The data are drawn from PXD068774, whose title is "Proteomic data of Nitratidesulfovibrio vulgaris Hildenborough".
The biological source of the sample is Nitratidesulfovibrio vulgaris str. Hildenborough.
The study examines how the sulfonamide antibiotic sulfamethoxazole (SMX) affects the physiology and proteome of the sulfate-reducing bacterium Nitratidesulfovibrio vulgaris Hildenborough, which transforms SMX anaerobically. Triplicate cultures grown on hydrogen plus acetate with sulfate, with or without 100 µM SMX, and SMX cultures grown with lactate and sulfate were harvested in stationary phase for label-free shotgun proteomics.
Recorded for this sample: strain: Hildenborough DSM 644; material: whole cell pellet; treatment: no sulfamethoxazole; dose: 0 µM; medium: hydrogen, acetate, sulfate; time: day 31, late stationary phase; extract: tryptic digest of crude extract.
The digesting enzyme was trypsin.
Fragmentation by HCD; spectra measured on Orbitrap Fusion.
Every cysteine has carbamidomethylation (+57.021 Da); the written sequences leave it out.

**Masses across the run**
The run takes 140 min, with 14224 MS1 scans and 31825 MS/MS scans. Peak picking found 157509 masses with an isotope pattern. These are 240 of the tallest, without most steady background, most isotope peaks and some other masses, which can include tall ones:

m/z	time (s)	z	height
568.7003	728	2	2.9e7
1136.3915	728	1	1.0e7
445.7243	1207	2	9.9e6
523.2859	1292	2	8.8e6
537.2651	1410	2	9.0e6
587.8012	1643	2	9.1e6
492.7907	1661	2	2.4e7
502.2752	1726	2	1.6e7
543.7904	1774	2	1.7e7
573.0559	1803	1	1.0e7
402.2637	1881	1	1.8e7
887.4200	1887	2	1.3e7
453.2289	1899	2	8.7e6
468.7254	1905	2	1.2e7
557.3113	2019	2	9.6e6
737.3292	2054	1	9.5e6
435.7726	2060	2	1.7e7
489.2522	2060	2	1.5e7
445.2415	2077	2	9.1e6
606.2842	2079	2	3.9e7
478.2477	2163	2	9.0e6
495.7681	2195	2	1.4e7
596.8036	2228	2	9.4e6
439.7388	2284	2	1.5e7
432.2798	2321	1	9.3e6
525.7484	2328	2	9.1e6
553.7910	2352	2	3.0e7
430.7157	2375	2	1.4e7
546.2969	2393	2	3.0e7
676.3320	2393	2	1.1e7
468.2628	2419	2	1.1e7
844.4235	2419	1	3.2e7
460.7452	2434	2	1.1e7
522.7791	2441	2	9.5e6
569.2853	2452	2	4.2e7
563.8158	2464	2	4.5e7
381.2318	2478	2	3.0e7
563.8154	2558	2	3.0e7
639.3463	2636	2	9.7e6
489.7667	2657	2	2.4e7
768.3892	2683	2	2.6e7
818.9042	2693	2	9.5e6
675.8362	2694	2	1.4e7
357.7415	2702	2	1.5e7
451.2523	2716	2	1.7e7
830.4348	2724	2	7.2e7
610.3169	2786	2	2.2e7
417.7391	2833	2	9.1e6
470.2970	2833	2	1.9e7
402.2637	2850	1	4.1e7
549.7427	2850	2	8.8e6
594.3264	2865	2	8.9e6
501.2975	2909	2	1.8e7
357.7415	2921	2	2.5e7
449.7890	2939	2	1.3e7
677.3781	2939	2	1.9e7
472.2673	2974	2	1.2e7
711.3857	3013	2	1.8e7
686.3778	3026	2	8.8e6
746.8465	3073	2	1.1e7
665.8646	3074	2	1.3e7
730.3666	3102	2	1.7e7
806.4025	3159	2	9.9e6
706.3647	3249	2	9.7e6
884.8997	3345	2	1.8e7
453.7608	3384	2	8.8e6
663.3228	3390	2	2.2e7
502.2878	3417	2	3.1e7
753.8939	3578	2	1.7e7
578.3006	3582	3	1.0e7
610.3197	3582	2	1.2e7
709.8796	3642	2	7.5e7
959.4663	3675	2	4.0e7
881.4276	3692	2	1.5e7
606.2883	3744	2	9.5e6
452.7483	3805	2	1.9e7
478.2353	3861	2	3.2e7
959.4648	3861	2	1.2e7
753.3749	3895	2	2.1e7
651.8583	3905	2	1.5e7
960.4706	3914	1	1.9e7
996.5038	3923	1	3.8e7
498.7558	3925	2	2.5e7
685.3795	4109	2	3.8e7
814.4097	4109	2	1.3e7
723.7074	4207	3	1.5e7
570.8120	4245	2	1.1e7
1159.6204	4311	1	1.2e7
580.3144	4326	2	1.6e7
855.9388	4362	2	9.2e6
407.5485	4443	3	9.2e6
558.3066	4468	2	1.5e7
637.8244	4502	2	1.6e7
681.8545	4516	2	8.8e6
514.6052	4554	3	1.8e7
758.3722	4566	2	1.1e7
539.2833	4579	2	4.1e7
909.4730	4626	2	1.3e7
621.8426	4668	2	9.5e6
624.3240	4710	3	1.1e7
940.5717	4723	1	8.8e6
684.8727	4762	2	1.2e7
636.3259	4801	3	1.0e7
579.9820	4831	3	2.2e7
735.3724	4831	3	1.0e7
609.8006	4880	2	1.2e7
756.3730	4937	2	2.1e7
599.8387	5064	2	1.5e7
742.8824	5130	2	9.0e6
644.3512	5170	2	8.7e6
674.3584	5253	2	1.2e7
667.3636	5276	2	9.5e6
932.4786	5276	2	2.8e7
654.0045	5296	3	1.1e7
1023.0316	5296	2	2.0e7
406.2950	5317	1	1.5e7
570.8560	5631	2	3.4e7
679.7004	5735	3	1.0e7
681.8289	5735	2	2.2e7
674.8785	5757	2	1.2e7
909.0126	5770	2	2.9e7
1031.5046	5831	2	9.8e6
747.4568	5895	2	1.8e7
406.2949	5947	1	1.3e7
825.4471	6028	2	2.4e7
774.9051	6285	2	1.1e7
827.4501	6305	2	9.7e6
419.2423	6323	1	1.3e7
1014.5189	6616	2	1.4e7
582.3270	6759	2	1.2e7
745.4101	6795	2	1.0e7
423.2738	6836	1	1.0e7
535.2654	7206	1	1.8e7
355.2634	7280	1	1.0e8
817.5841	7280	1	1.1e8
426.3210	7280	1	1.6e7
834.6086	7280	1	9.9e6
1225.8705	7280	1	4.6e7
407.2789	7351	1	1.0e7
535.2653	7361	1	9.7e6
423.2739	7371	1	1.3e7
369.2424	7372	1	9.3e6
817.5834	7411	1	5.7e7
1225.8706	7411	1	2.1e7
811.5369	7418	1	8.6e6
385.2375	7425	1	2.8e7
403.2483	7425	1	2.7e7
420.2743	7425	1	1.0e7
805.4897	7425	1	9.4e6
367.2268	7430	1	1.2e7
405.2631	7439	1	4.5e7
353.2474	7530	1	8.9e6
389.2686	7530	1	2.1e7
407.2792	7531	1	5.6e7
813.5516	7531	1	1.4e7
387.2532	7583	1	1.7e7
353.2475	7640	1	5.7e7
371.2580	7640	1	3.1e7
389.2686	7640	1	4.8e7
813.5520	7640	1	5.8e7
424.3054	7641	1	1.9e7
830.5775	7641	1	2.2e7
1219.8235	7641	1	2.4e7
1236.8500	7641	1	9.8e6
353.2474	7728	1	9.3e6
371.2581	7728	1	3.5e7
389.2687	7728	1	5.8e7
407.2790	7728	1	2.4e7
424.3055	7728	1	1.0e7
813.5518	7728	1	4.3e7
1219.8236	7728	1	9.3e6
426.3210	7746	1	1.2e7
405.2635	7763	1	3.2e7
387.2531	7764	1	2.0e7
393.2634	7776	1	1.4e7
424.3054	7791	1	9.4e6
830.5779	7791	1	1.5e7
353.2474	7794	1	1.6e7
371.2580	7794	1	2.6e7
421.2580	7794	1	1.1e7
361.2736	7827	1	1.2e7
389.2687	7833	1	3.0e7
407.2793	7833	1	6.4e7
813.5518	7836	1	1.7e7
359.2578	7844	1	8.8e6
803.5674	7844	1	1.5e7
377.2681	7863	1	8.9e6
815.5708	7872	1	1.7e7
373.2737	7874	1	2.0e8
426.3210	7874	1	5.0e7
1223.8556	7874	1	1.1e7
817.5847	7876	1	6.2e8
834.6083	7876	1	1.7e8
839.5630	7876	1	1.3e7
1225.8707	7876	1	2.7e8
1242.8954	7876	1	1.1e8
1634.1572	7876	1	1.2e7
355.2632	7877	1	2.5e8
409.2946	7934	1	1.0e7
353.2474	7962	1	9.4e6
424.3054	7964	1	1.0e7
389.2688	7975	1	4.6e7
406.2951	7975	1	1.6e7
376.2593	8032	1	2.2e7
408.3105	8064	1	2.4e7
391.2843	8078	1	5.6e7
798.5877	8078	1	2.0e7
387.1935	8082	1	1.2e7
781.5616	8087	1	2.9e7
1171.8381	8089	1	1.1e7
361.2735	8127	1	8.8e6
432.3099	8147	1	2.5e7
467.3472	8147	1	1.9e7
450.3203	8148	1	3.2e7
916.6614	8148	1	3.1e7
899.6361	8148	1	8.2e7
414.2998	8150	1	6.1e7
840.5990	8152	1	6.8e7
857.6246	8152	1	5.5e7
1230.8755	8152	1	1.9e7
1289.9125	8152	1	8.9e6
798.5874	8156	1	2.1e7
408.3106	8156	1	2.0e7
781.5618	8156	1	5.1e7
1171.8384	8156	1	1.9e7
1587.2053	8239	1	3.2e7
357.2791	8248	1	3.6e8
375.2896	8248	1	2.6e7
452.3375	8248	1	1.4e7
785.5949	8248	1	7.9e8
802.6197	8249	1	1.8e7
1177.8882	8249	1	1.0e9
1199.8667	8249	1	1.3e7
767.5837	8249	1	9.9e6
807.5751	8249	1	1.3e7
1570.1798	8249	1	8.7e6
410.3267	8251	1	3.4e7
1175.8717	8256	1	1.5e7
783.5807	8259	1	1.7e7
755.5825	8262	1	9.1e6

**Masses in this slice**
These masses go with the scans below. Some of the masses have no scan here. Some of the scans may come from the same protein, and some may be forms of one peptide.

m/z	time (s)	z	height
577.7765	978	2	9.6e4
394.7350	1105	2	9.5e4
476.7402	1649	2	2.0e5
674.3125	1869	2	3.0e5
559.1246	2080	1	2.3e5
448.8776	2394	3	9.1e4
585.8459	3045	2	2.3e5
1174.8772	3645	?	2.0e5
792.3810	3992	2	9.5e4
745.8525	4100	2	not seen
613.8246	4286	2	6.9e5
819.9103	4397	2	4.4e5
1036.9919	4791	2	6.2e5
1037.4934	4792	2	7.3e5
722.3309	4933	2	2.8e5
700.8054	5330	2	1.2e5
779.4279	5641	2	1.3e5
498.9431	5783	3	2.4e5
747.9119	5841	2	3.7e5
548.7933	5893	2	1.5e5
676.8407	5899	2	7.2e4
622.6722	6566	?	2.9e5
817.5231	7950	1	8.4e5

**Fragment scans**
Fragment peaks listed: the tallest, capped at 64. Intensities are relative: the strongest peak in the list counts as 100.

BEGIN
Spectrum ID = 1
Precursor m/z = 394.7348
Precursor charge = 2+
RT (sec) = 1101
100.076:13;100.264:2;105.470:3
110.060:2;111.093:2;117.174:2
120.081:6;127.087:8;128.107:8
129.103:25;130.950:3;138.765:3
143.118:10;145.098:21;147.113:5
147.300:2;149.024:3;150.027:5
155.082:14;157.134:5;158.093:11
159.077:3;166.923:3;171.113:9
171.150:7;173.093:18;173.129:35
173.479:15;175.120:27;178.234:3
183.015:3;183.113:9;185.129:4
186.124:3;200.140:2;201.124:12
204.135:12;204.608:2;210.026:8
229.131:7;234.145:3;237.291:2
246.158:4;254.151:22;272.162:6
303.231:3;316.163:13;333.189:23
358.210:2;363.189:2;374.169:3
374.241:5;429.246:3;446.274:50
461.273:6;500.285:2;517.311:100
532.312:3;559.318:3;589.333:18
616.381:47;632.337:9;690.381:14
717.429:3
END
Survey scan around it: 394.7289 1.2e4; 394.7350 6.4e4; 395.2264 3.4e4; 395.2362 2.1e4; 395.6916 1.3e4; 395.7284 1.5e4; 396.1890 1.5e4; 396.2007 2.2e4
What each peak is: 175.120 y1; 246.158 y2; 333.189 y3; 446.274 y4; 517.311 y5; 616.381 y6; 717.429 y7; 173.093 b2; 272.162 b3; 158.093 y1-NH3; 229.131 y2-NH3; 316.163 y3-NH3; 429.246 y4-NH3; 500.285 y5-NH3; 155.082 b2-H2O; 254.151 b3-H2O; 145.098 a2; 143.118 internal-VA-CO; 157.134 internal-AL-CO; 159.077 internal-SA; 171.113 internal-VA; 173.129 internal-TV-CO; 183.113 internal-TV-H2O; 185.129 internal-AL; 201.124 internal-TV
Proposed sequence: ATVALSAR
Match confidence: very high, 99%
Protein: Organic solvent tolerance protein, putative (DVU_0954, Q72DH5)

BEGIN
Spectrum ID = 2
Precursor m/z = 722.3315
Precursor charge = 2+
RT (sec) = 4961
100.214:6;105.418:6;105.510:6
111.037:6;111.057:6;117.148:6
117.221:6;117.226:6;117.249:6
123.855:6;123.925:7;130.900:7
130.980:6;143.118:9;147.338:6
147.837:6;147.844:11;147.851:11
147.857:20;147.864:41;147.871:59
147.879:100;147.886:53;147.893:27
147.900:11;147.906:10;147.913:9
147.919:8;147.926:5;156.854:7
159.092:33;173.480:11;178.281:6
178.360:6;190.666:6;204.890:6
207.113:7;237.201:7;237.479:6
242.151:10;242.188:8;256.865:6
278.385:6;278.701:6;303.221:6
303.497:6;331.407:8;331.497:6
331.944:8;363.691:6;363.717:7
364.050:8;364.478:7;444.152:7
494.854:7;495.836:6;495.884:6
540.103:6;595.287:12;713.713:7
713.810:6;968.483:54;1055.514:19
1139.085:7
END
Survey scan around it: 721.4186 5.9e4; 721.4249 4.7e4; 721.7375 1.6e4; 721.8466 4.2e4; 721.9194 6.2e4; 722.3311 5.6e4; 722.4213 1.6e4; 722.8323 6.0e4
What each peak is: 595.287 y5; 968.483 y8; 1055.514 y9; 713.810 precursor-NH3^2; 159.092 imm(W)
Proposed sequence: SDWSPYLGDFTR
Match confidence: high, 90%
Protein: Organic solvent tolerance protein, putative (DVU_0954, Q72DH5)

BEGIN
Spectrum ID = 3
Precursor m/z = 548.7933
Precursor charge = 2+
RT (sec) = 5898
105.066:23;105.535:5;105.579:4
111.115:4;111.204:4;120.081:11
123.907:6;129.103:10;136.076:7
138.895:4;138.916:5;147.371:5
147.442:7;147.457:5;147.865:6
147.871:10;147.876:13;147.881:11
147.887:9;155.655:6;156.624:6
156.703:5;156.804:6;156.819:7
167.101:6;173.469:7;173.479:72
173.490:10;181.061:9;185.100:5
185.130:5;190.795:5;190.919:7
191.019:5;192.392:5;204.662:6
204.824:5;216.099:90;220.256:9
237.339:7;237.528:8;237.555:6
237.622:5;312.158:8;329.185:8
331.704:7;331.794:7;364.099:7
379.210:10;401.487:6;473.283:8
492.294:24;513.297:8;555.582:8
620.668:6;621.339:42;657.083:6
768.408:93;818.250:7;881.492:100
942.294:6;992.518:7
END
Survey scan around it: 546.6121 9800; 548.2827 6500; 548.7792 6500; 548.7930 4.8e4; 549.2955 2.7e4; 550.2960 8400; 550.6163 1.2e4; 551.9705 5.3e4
What each peak is: 379.210 y3; 492.294 y4; 621.339 y5; 768.408 y6; 881.492 y7; 216.099 b2; 329.185 b3; 992.518 y8-NH3; 312.158 b3-NH3; 120.081 imm(F)
Proposed sequence: SQLFELFGR
Match confidence: very high, 99%
Protein: Organic solvent tolerance protein, putative (DVU_0954, Q72DH5)

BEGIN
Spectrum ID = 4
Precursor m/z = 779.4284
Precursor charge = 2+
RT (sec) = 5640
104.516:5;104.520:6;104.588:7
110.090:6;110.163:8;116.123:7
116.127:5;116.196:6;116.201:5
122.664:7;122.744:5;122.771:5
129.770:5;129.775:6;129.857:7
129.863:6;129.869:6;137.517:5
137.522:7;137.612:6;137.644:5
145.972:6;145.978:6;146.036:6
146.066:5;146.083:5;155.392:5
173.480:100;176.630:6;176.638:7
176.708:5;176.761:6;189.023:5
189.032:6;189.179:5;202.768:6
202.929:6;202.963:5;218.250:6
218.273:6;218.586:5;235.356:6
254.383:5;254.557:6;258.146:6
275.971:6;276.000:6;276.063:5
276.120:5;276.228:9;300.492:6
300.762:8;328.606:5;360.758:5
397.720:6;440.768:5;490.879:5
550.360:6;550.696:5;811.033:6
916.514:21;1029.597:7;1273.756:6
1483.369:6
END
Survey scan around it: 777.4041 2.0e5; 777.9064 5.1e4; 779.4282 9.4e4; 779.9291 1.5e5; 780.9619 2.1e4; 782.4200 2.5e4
What each peak is: 916.514 y8; 1029.597 y9; 258.146 y2-H2O
Proposed sequence: GALESALGIINKDEK
Match confidence: low, 60%
Protein: Uncharacterized protein (DVU_3273, Q726A0), if the peptide is right

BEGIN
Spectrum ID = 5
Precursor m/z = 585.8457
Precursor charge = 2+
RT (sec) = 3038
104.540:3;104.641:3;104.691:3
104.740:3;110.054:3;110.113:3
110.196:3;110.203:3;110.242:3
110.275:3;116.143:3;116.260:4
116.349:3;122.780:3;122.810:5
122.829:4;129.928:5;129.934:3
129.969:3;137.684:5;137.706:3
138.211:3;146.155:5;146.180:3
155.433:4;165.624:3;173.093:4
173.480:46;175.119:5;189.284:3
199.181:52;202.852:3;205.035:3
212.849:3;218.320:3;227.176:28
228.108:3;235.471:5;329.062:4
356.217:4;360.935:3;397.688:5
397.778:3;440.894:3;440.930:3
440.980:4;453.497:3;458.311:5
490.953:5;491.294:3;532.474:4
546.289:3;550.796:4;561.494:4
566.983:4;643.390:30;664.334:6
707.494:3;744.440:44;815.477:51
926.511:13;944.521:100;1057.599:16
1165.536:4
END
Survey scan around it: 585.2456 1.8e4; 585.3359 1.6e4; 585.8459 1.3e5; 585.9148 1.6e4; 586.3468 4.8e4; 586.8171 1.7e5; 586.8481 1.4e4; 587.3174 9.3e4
What each peak is: 175.119 y1; 458.311 y4; 643.390 y6; 744.440 y7; 815.477 y8; 944.521 y9; 1057.599 y10; 227.176 b2; 356.217 b3; 926.511 y9-H2O; 199.181 a2; 173.093 internal-AT
Proposed sequence: ILEATGQVALR
Match confidence: very high, 99%
Protein: Organic solvent tolerance protein, putative (DVU_0954, Q72DH5)

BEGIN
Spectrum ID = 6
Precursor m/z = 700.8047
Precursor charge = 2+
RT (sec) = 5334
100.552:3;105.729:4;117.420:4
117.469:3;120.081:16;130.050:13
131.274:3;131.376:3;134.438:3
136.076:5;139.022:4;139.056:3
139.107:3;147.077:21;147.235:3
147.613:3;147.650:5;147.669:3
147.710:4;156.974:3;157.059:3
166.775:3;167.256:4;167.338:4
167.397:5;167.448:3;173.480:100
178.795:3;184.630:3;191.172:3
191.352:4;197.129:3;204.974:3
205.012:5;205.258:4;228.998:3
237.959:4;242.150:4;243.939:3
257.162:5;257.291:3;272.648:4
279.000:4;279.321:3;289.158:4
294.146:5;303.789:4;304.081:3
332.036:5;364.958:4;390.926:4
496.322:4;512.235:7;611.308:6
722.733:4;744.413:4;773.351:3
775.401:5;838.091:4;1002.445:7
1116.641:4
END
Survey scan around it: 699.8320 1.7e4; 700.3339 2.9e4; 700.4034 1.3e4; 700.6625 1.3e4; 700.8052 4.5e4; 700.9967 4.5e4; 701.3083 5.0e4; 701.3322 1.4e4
What each peak is: none made
Proposed sequence: unassigned

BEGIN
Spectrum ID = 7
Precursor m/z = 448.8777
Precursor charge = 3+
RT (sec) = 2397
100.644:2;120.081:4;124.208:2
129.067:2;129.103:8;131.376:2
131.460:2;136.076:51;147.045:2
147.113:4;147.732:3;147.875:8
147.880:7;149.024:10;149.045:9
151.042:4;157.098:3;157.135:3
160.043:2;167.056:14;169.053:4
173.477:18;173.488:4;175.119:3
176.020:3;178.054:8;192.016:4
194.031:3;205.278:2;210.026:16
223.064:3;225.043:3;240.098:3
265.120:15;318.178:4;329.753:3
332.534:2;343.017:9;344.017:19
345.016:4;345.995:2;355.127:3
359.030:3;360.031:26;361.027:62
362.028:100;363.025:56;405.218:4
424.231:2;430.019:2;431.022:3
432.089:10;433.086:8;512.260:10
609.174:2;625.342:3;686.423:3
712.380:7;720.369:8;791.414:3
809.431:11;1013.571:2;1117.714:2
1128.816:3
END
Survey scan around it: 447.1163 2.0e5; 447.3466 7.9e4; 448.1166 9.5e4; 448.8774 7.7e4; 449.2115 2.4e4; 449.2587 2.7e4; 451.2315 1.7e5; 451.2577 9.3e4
What each peak is: 147.113 y1; 318.178 y3; 512.260 y5; 625.342 y6; 712.380 y7; 809.431 y8; 405.218 y8^2; 129.103 y1-H2O; 791.414 y8-H2O; 265.120 a2; 136.076 imm(Y)
Proposed sequence: YEQDPSLGHGNK
Match confidence: very high, 99%
Protein: Organic solvent tolerance protein, putative (DVU_0954, Q72DH5)

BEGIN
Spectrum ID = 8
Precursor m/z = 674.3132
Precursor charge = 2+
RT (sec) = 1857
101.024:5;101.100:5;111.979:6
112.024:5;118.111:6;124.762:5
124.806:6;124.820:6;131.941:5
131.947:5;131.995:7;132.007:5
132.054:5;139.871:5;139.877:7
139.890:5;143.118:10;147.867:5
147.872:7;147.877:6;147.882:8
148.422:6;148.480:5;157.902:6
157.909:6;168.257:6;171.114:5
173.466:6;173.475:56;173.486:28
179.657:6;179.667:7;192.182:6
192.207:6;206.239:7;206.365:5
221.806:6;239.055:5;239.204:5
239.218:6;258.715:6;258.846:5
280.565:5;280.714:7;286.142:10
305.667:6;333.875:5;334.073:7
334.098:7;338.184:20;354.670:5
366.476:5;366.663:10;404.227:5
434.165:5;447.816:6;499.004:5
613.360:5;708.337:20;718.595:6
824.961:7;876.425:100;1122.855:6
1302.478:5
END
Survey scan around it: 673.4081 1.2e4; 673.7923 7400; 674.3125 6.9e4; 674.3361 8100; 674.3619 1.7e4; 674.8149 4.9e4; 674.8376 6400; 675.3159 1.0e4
What each peak is: 338.184 y2; 708.337 y6; 354.670 y6^2; 876.425 y8; 171.114 b2; 286.142 b3; 143.118 a2
Proposed sequence: GLDGEPAPTGDYR
Match confidence: high, 90%
Protein: Organic solvent tolerance protein, putative (DVU_0954, Q72DH5)

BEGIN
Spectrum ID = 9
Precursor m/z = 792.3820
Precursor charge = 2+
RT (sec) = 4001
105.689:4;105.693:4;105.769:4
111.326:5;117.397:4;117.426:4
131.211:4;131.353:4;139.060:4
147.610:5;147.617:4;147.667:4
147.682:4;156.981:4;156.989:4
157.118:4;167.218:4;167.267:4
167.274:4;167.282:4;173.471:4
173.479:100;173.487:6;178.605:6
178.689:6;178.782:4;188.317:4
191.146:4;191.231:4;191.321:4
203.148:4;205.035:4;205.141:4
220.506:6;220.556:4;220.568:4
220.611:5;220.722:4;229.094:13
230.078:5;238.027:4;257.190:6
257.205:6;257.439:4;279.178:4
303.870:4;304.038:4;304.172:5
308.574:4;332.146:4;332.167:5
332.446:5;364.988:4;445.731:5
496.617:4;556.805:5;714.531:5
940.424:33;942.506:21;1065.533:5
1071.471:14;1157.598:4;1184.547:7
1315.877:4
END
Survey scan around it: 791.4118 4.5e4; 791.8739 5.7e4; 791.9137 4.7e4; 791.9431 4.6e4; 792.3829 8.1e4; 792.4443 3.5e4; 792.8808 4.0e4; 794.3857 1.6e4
What each peak is: 940.424 y8; 1071.471 y9; 1184.547 y10
Proposed sequence: QTGLLMPEYGMSTR
Match confidence: low, 60%
Protein: Organic solvent tolerance protein, putative (DVU_0954, Q72DH5), if the peptide is right

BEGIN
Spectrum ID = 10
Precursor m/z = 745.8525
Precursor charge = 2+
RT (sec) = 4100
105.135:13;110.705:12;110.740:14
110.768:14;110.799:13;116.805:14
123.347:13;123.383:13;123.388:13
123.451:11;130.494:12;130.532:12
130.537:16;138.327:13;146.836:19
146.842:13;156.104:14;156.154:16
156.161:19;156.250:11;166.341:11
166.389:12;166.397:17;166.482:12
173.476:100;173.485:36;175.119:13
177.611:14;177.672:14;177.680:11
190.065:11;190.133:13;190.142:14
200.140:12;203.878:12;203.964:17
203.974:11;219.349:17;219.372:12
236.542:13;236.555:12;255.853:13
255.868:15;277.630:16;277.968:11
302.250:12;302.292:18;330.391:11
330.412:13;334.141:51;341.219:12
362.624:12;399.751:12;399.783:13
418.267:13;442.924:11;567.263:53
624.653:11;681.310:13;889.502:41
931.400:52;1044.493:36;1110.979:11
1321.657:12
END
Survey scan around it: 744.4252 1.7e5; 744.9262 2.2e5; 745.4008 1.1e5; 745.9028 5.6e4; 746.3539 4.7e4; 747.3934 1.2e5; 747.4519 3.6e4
What each peak is: 567.263 y4; 681.310 y5; 931.400 y7; 1044.493 y8; 334.141 b3
Proposed sequence: AFDLIYSNPCYK
Match confidence: high, 90%
Protein: Organic solvent tolerance protein, putative (DVU_0954, Q72DH5)

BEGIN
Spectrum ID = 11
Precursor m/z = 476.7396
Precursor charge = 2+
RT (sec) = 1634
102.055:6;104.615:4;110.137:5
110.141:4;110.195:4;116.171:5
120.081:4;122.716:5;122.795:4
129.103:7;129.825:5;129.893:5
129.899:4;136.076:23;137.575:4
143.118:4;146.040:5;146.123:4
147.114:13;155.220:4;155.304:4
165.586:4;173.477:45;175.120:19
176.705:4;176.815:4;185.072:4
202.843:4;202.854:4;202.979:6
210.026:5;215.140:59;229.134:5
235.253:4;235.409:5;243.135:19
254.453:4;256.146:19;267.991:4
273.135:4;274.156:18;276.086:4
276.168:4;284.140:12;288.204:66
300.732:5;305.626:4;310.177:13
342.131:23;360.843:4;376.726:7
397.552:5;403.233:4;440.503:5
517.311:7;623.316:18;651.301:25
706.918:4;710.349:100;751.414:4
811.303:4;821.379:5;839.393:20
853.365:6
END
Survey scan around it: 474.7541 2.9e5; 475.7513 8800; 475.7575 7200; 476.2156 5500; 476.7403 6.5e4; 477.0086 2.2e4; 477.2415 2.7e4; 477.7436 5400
What each peak is: 175.120 y1; 288.204 y2; 403.233 y3; 623.316 y5; 710.349 y6; 839.393 y7; 243.135 b2; 821.379 y7-H2O; 215.140 a2; 102.055 imm(E); 136.076 imm(Y)
Proposed sequence: LESGYDLR
Match confidence: very high, 99%
Protein: Organic solvent tolerance protein, putative (DVU_0954, Q72DH5)

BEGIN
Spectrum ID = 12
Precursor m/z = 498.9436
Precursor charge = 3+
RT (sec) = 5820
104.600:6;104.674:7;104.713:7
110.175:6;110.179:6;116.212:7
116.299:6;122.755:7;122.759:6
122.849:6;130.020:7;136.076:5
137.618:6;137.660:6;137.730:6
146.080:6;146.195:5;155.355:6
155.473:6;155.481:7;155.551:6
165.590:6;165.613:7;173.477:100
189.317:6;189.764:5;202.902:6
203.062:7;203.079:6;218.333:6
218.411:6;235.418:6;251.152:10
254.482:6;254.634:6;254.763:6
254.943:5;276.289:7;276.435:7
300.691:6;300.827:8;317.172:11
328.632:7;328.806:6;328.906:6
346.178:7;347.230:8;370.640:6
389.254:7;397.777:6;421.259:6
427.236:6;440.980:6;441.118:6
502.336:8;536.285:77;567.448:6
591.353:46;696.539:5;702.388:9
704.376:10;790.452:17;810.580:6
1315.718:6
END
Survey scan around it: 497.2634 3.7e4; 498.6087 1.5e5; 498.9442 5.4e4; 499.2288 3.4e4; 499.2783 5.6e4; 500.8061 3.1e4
What each peak is: 347.230 y3; 591.353 y5; 790.452 y7; 251.152 b2; 421.259 b4; 536.285 b5; 317.172 b6^2; 704.376 b7; 702.388 y6-NH3; 346.178 internal-PFT
Proposed sequence: HLGIDPAAQPFTVK via the M+1 peak
Match confidence: high, 90%
Protein: Glu/Leu/Phe/Val dehydrogenase family protein (DVU_0964, Q72DG5)

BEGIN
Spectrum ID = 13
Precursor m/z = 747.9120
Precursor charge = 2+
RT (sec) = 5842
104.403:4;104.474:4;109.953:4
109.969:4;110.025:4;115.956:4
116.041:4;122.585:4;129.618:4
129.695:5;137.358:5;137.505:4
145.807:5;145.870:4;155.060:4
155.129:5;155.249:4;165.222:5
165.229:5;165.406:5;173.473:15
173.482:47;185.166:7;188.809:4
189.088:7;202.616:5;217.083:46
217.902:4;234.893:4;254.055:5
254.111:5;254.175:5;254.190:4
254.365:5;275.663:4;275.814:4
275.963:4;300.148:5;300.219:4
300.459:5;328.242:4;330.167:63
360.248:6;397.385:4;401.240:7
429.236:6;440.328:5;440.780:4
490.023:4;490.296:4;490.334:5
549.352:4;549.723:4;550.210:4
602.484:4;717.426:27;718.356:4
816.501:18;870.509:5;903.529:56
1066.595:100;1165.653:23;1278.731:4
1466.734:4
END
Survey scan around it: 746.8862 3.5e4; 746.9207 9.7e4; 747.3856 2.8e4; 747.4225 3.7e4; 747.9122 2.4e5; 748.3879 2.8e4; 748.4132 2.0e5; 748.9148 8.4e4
What each peak is: 717.426 y6; 816.501 y7; 903.529 y8; 1066.595 y9; 1165.653 y10; 1278.731 y11; 217.083 b2; 330.167 b3; 429.236 b4; 189.088 a2; 401.240 a4
Proposed sequence: SELVYSVTNILTR
Match confidence: very high, 99%
Protein: Organic solvent tolerance protein, putative (DVU_0954, Q72DH5)

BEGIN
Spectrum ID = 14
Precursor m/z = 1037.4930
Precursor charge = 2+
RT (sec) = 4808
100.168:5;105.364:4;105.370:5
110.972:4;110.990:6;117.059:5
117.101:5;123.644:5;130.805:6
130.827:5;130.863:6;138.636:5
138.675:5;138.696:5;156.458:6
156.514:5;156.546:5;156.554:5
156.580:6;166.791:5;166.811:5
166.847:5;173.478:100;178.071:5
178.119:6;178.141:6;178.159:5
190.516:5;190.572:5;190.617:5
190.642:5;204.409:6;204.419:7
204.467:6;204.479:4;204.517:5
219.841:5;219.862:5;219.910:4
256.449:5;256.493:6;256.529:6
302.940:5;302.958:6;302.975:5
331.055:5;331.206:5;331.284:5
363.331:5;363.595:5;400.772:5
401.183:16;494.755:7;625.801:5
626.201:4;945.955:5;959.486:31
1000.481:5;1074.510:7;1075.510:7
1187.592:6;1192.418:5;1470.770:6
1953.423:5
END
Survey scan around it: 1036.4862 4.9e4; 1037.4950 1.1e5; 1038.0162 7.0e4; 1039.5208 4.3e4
What each peak is: 959.486 y9; 1074.510 y10; 1187.592 y11; 401.183 b3; 1075.510 y10 13C
Proposed sequence: VWDLEDGALDPATEEVGTR via the M+1 peak
Match confidence: low, 60%
Protein: Organic solvent tolerance protein, putative (DVU_0954, Q72DH5), if the peptide is right

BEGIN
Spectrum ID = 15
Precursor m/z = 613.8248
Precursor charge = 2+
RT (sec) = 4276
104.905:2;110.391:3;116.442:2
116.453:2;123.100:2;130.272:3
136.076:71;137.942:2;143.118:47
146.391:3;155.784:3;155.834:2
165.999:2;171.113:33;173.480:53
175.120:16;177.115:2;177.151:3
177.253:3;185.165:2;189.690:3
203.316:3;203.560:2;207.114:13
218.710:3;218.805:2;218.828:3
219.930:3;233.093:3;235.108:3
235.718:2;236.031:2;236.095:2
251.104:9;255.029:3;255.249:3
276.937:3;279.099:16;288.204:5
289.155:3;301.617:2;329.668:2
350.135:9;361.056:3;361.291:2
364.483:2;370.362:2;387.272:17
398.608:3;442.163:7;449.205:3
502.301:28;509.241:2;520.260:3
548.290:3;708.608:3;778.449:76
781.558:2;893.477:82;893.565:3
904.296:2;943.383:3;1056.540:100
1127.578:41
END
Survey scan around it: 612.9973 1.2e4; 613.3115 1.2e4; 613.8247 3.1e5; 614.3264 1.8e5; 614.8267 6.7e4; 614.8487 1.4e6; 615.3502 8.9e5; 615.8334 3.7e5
What each peak is: 175.120 y1; 288.204 y2; 387.272 y3; 502.301 y4; 778.449 y6; 893.477 y7; 1056.540 y8; 1127.578 y9; 171.113 b2; 449.205 b4; 520.260 y8-NH3^2; 143.118 a2; 207.114 internal-AY-CO; 235.108 internal-AY; 251.104 internal-YD-CO; 279.099 internal-YD; 350.135 internal-AYD; 442.163 internal-YDY; 136.076 imm(Y)
Proposed sequence: VAYDYLDVIR
Match confidence: very high, 99%
Protein: Organic solvent tolerance protein, putative (DVU_0954, Q72DH5)

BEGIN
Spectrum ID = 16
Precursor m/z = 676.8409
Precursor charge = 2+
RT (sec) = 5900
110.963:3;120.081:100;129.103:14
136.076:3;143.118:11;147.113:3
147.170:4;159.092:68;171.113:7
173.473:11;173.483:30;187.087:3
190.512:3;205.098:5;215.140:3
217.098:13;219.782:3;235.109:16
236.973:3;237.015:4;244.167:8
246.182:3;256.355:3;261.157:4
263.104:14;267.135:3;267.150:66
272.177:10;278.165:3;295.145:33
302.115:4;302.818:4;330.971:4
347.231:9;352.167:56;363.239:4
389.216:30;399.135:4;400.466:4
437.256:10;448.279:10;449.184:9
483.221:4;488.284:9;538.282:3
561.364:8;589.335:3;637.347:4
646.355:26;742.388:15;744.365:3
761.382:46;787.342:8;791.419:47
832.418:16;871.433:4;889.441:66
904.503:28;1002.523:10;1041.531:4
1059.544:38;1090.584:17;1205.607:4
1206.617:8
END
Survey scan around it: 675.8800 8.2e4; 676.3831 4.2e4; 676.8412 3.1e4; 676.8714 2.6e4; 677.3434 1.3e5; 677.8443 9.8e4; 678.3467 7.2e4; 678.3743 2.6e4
What each peak is: 147.113 y1; 246.182 y2; 347.231 y3; 448.279 y4; 561.364 y5; 791.419 y7; 904.503 y8; 1090.584 y9; 1205.607 y10; 263.104 b2; 449.184 b3; 129.103 y1-H2O; 272.177 y5-H2O^2; 235.109 a2; 120.081 imm(F); 159.092 imm(W)
Proposed sequence: FDWLDDLTTVK
Match confidence: very high, 99%
Protein: Organic solvent tolerance protein, putative (DVU_0954, Q72DH5)
Looks chimeric with: FFGLGADGTVGANK [z=2] - 261.157 y2; 295.145 b2; 352.167 b3; 389.216 y4; 488.284 y5; 589.335 y6; 646.355 y7; 761.382 y8; 832.418 y9; 889.441 y10; 1002.523 y11; 1059.544 y12; 1206.617 y13

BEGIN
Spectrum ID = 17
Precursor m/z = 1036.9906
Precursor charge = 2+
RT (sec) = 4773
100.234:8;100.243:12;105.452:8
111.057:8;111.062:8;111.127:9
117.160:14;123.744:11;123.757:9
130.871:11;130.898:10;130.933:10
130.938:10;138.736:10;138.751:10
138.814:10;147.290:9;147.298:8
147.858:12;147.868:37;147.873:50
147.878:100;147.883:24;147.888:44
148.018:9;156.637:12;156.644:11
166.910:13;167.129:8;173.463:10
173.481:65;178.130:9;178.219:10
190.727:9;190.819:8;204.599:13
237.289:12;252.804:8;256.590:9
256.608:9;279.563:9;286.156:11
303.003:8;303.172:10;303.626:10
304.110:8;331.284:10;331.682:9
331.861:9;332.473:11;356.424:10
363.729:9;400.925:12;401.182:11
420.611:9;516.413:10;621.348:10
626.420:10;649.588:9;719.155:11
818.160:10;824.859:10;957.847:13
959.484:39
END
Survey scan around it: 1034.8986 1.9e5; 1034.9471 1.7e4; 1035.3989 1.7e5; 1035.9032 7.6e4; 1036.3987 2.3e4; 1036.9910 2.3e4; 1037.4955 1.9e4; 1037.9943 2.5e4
What each peak is: 959.484 y9; 286.156 b2; 401.182 b3
Proposed sequence: VWDLEDGALDPATEEVGTR
Match confidence: very low, 30%
Protein: Organic solvent tolerance protein, putative (DVU_0954, Q72DH5), if the peptide is right

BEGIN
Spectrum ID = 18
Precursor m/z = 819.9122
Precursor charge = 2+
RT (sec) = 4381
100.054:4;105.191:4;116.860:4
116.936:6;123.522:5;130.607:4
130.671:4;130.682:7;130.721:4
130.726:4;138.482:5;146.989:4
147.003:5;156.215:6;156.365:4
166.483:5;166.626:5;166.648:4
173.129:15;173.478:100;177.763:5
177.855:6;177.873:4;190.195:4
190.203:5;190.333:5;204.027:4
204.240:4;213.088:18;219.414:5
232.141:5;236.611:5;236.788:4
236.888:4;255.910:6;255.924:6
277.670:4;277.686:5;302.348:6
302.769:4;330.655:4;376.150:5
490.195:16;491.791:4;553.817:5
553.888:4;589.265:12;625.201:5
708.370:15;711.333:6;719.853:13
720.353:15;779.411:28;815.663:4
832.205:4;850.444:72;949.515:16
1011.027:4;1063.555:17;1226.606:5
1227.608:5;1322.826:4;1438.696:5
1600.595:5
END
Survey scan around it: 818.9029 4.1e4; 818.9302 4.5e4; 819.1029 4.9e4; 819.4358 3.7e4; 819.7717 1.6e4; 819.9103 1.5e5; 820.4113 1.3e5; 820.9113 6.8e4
What each peak is: 232.141 y2; 708.370 y6; 779.411 y7; 850.444 y8; 949.515 y9; 1063.555 y10; 1438.696 y13; 719.853 y13^2; 711.333 y13-NH3^2; 173.129 a2; 376.150 internal-PDY; 490.195 internal-PDYN; 589.265 internal-PDYNV; 720.353 y13^2 13C
Proposed sequence: SLPDYNVAAFTEVGR
Match confidence: very high, 99%
Protein: Organic solvent tolerance protein, putative (DVU_0954, Q72DH5)

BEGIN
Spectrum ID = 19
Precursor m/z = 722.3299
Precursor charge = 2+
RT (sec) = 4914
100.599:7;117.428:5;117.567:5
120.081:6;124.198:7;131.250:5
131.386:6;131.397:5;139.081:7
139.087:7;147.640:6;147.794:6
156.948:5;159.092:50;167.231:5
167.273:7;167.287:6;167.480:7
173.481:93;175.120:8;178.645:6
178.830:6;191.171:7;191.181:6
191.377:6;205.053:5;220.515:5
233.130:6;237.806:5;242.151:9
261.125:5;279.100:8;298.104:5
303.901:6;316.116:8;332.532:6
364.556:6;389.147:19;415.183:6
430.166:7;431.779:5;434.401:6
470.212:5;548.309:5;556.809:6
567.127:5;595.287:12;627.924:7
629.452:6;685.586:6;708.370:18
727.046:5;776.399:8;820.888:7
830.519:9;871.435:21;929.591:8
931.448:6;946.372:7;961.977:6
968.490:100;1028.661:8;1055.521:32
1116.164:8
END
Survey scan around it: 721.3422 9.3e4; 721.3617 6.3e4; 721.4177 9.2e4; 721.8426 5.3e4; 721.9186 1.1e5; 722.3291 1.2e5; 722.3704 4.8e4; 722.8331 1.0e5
Same precursor as scan 2. The peaks in common include scan 2's y5, y8 and y9.
What each peak is: 175.120 y1; 595.287 y5; 708.370 y6; 871.435 y7; 968.490 y8; 1055.521 y9; 389.147 b3; 120.081 imm(F); 159.092 imm(W)
Proposed sequence: SDWSPYLGDFTR
Match confidence: very high, 99%
Protein: Organic solvent tolerance protein, putative (DVU_0954, Q72DH5)

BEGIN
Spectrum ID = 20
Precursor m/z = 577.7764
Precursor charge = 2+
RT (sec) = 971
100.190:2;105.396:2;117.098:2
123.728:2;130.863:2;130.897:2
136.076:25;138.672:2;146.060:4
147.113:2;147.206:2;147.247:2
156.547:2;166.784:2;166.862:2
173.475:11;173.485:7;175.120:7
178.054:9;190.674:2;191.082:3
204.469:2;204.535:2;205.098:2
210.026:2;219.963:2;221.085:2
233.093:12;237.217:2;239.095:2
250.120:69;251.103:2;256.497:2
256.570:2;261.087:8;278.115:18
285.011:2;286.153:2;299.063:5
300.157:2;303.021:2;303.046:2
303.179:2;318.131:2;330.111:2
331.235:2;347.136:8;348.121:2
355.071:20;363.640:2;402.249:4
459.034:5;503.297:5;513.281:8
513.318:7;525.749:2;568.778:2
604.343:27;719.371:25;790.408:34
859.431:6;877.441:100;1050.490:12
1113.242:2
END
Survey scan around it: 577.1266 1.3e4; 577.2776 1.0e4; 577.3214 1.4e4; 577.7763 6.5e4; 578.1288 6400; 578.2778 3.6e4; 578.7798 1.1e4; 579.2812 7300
What each peak is: 175.120 y1; 303.179 y2; 402.249 y3; 503.297 y4; 604.343 y5; 719.371 y6; 790.408 y7; 877.441 y8; 278.115 b2; 286.153 y2-NH3; 859.431 y8-H2O; 261.087 b2-NH3; 347.136 b3-H2O; 348.121 b3-NH3; 250.120 a2; 568.778 precursor-H2O^2; 233.093 internal-YS-H2O; 251.103 internal-YS; 318.131 internal-DTT; 136.076 imm(Y)
Proposed sequence: NYSADTTVQR
Match confidence: very high, 99%
Protein: Organic solvent tolerance protein, putative (DVU_0954, Q72DH5)

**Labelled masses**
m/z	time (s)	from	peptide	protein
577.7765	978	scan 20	NYSADTTVQR	Organic solvent tolerance protein, putative (Q72DH5)
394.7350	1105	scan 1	ATVALSAR	Organic solvent tolerance protein, putative (Q72DH5)
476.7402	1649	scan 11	LESGYDLR	Organic solvent tolerance protein, putative (Q72DH5)
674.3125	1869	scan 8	GLDGEPAPTGDYR	Organic solvent tolerance protein, putative (Q72DH5)
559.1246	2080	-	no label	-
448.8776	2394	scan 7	YEQDPSLGHGNK	Organic solvent tolerance protein, putative (Q72DH5)
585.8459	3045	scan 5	ILEATGQVALR	Organic solvent tolerance protein, putative (Q72DH5)
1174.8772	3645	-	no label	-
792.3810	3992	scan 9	QTGLLMPEYGMSTR (uncertain)	Organic solvent tolerance protein, putative (Q72DH5), if the peptide is right
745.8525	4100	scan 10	AFDLIYSNPCYK	Organic solvent tolerance protein, putative (Q72DH5)
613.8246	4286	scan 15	VAYDYLDVIR	Organic solvent tolerance protein, putative (Q72DH5)
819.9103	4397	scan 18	SLPDYNVAAFTEVGR	Organic solvent tolerance protein, putative (Q72DH5)
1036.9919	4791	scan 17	VWDLEDGALDPATEEVGTR (only a guess)	Organic solvent tolerance protein, putative (Q72DH5), if the peptide is right
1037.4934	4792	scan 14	VWDLEDGALDPATEEVGTR via the M+1 peak (uncertain)	Organic solvent tolerance protein, putative (Q72DH5), if the peptide is right
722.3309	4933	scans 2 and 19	SDWSPYLGDFTR	Organic solvent tolerance protein, putative (Q72DH5)
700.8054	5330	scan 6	no label	-
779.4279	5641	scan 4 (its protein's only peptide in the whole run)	GALESALGIINKDEK (uncertain)	Uncharacterized protein (Q726A0), if the peptide is right (rests on one peptide)
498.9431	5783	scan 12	HLGIDPAAQPFTVK via the M+1 peak	Glu/Leu/Phe/Val dehydrogenase family protein (Q72DG5)
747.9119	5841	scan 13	SELVYSVTNILTR	Organic solvent tolerance protein, putative (Q72DH5)
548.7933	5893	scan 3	SQLFELFGR	Organic solvent tolerance protein, putative (Q72DH5)
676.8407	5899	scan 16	FDWLDDLTTVK	Organic solvent tolerance protein, putative (Q72DH5)
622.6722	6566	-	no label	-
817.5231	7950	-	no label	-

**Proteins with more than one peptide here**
- Scans 1, 2, 3, 5, 7, 8, 10, 11, 13, 15, 16, 18, 19 and 20: 13 peptides of Organic solvent tolerance protein, putative (DVU_0954, Q72DH5). These scans cover residues 51-61, 264-274, 339-347, 369-398, 474-501, 559-571, 591-600, 603-610, 647-658 and 728-739 of its 764 residues. Scans 9, 14 and 17 may belong here too.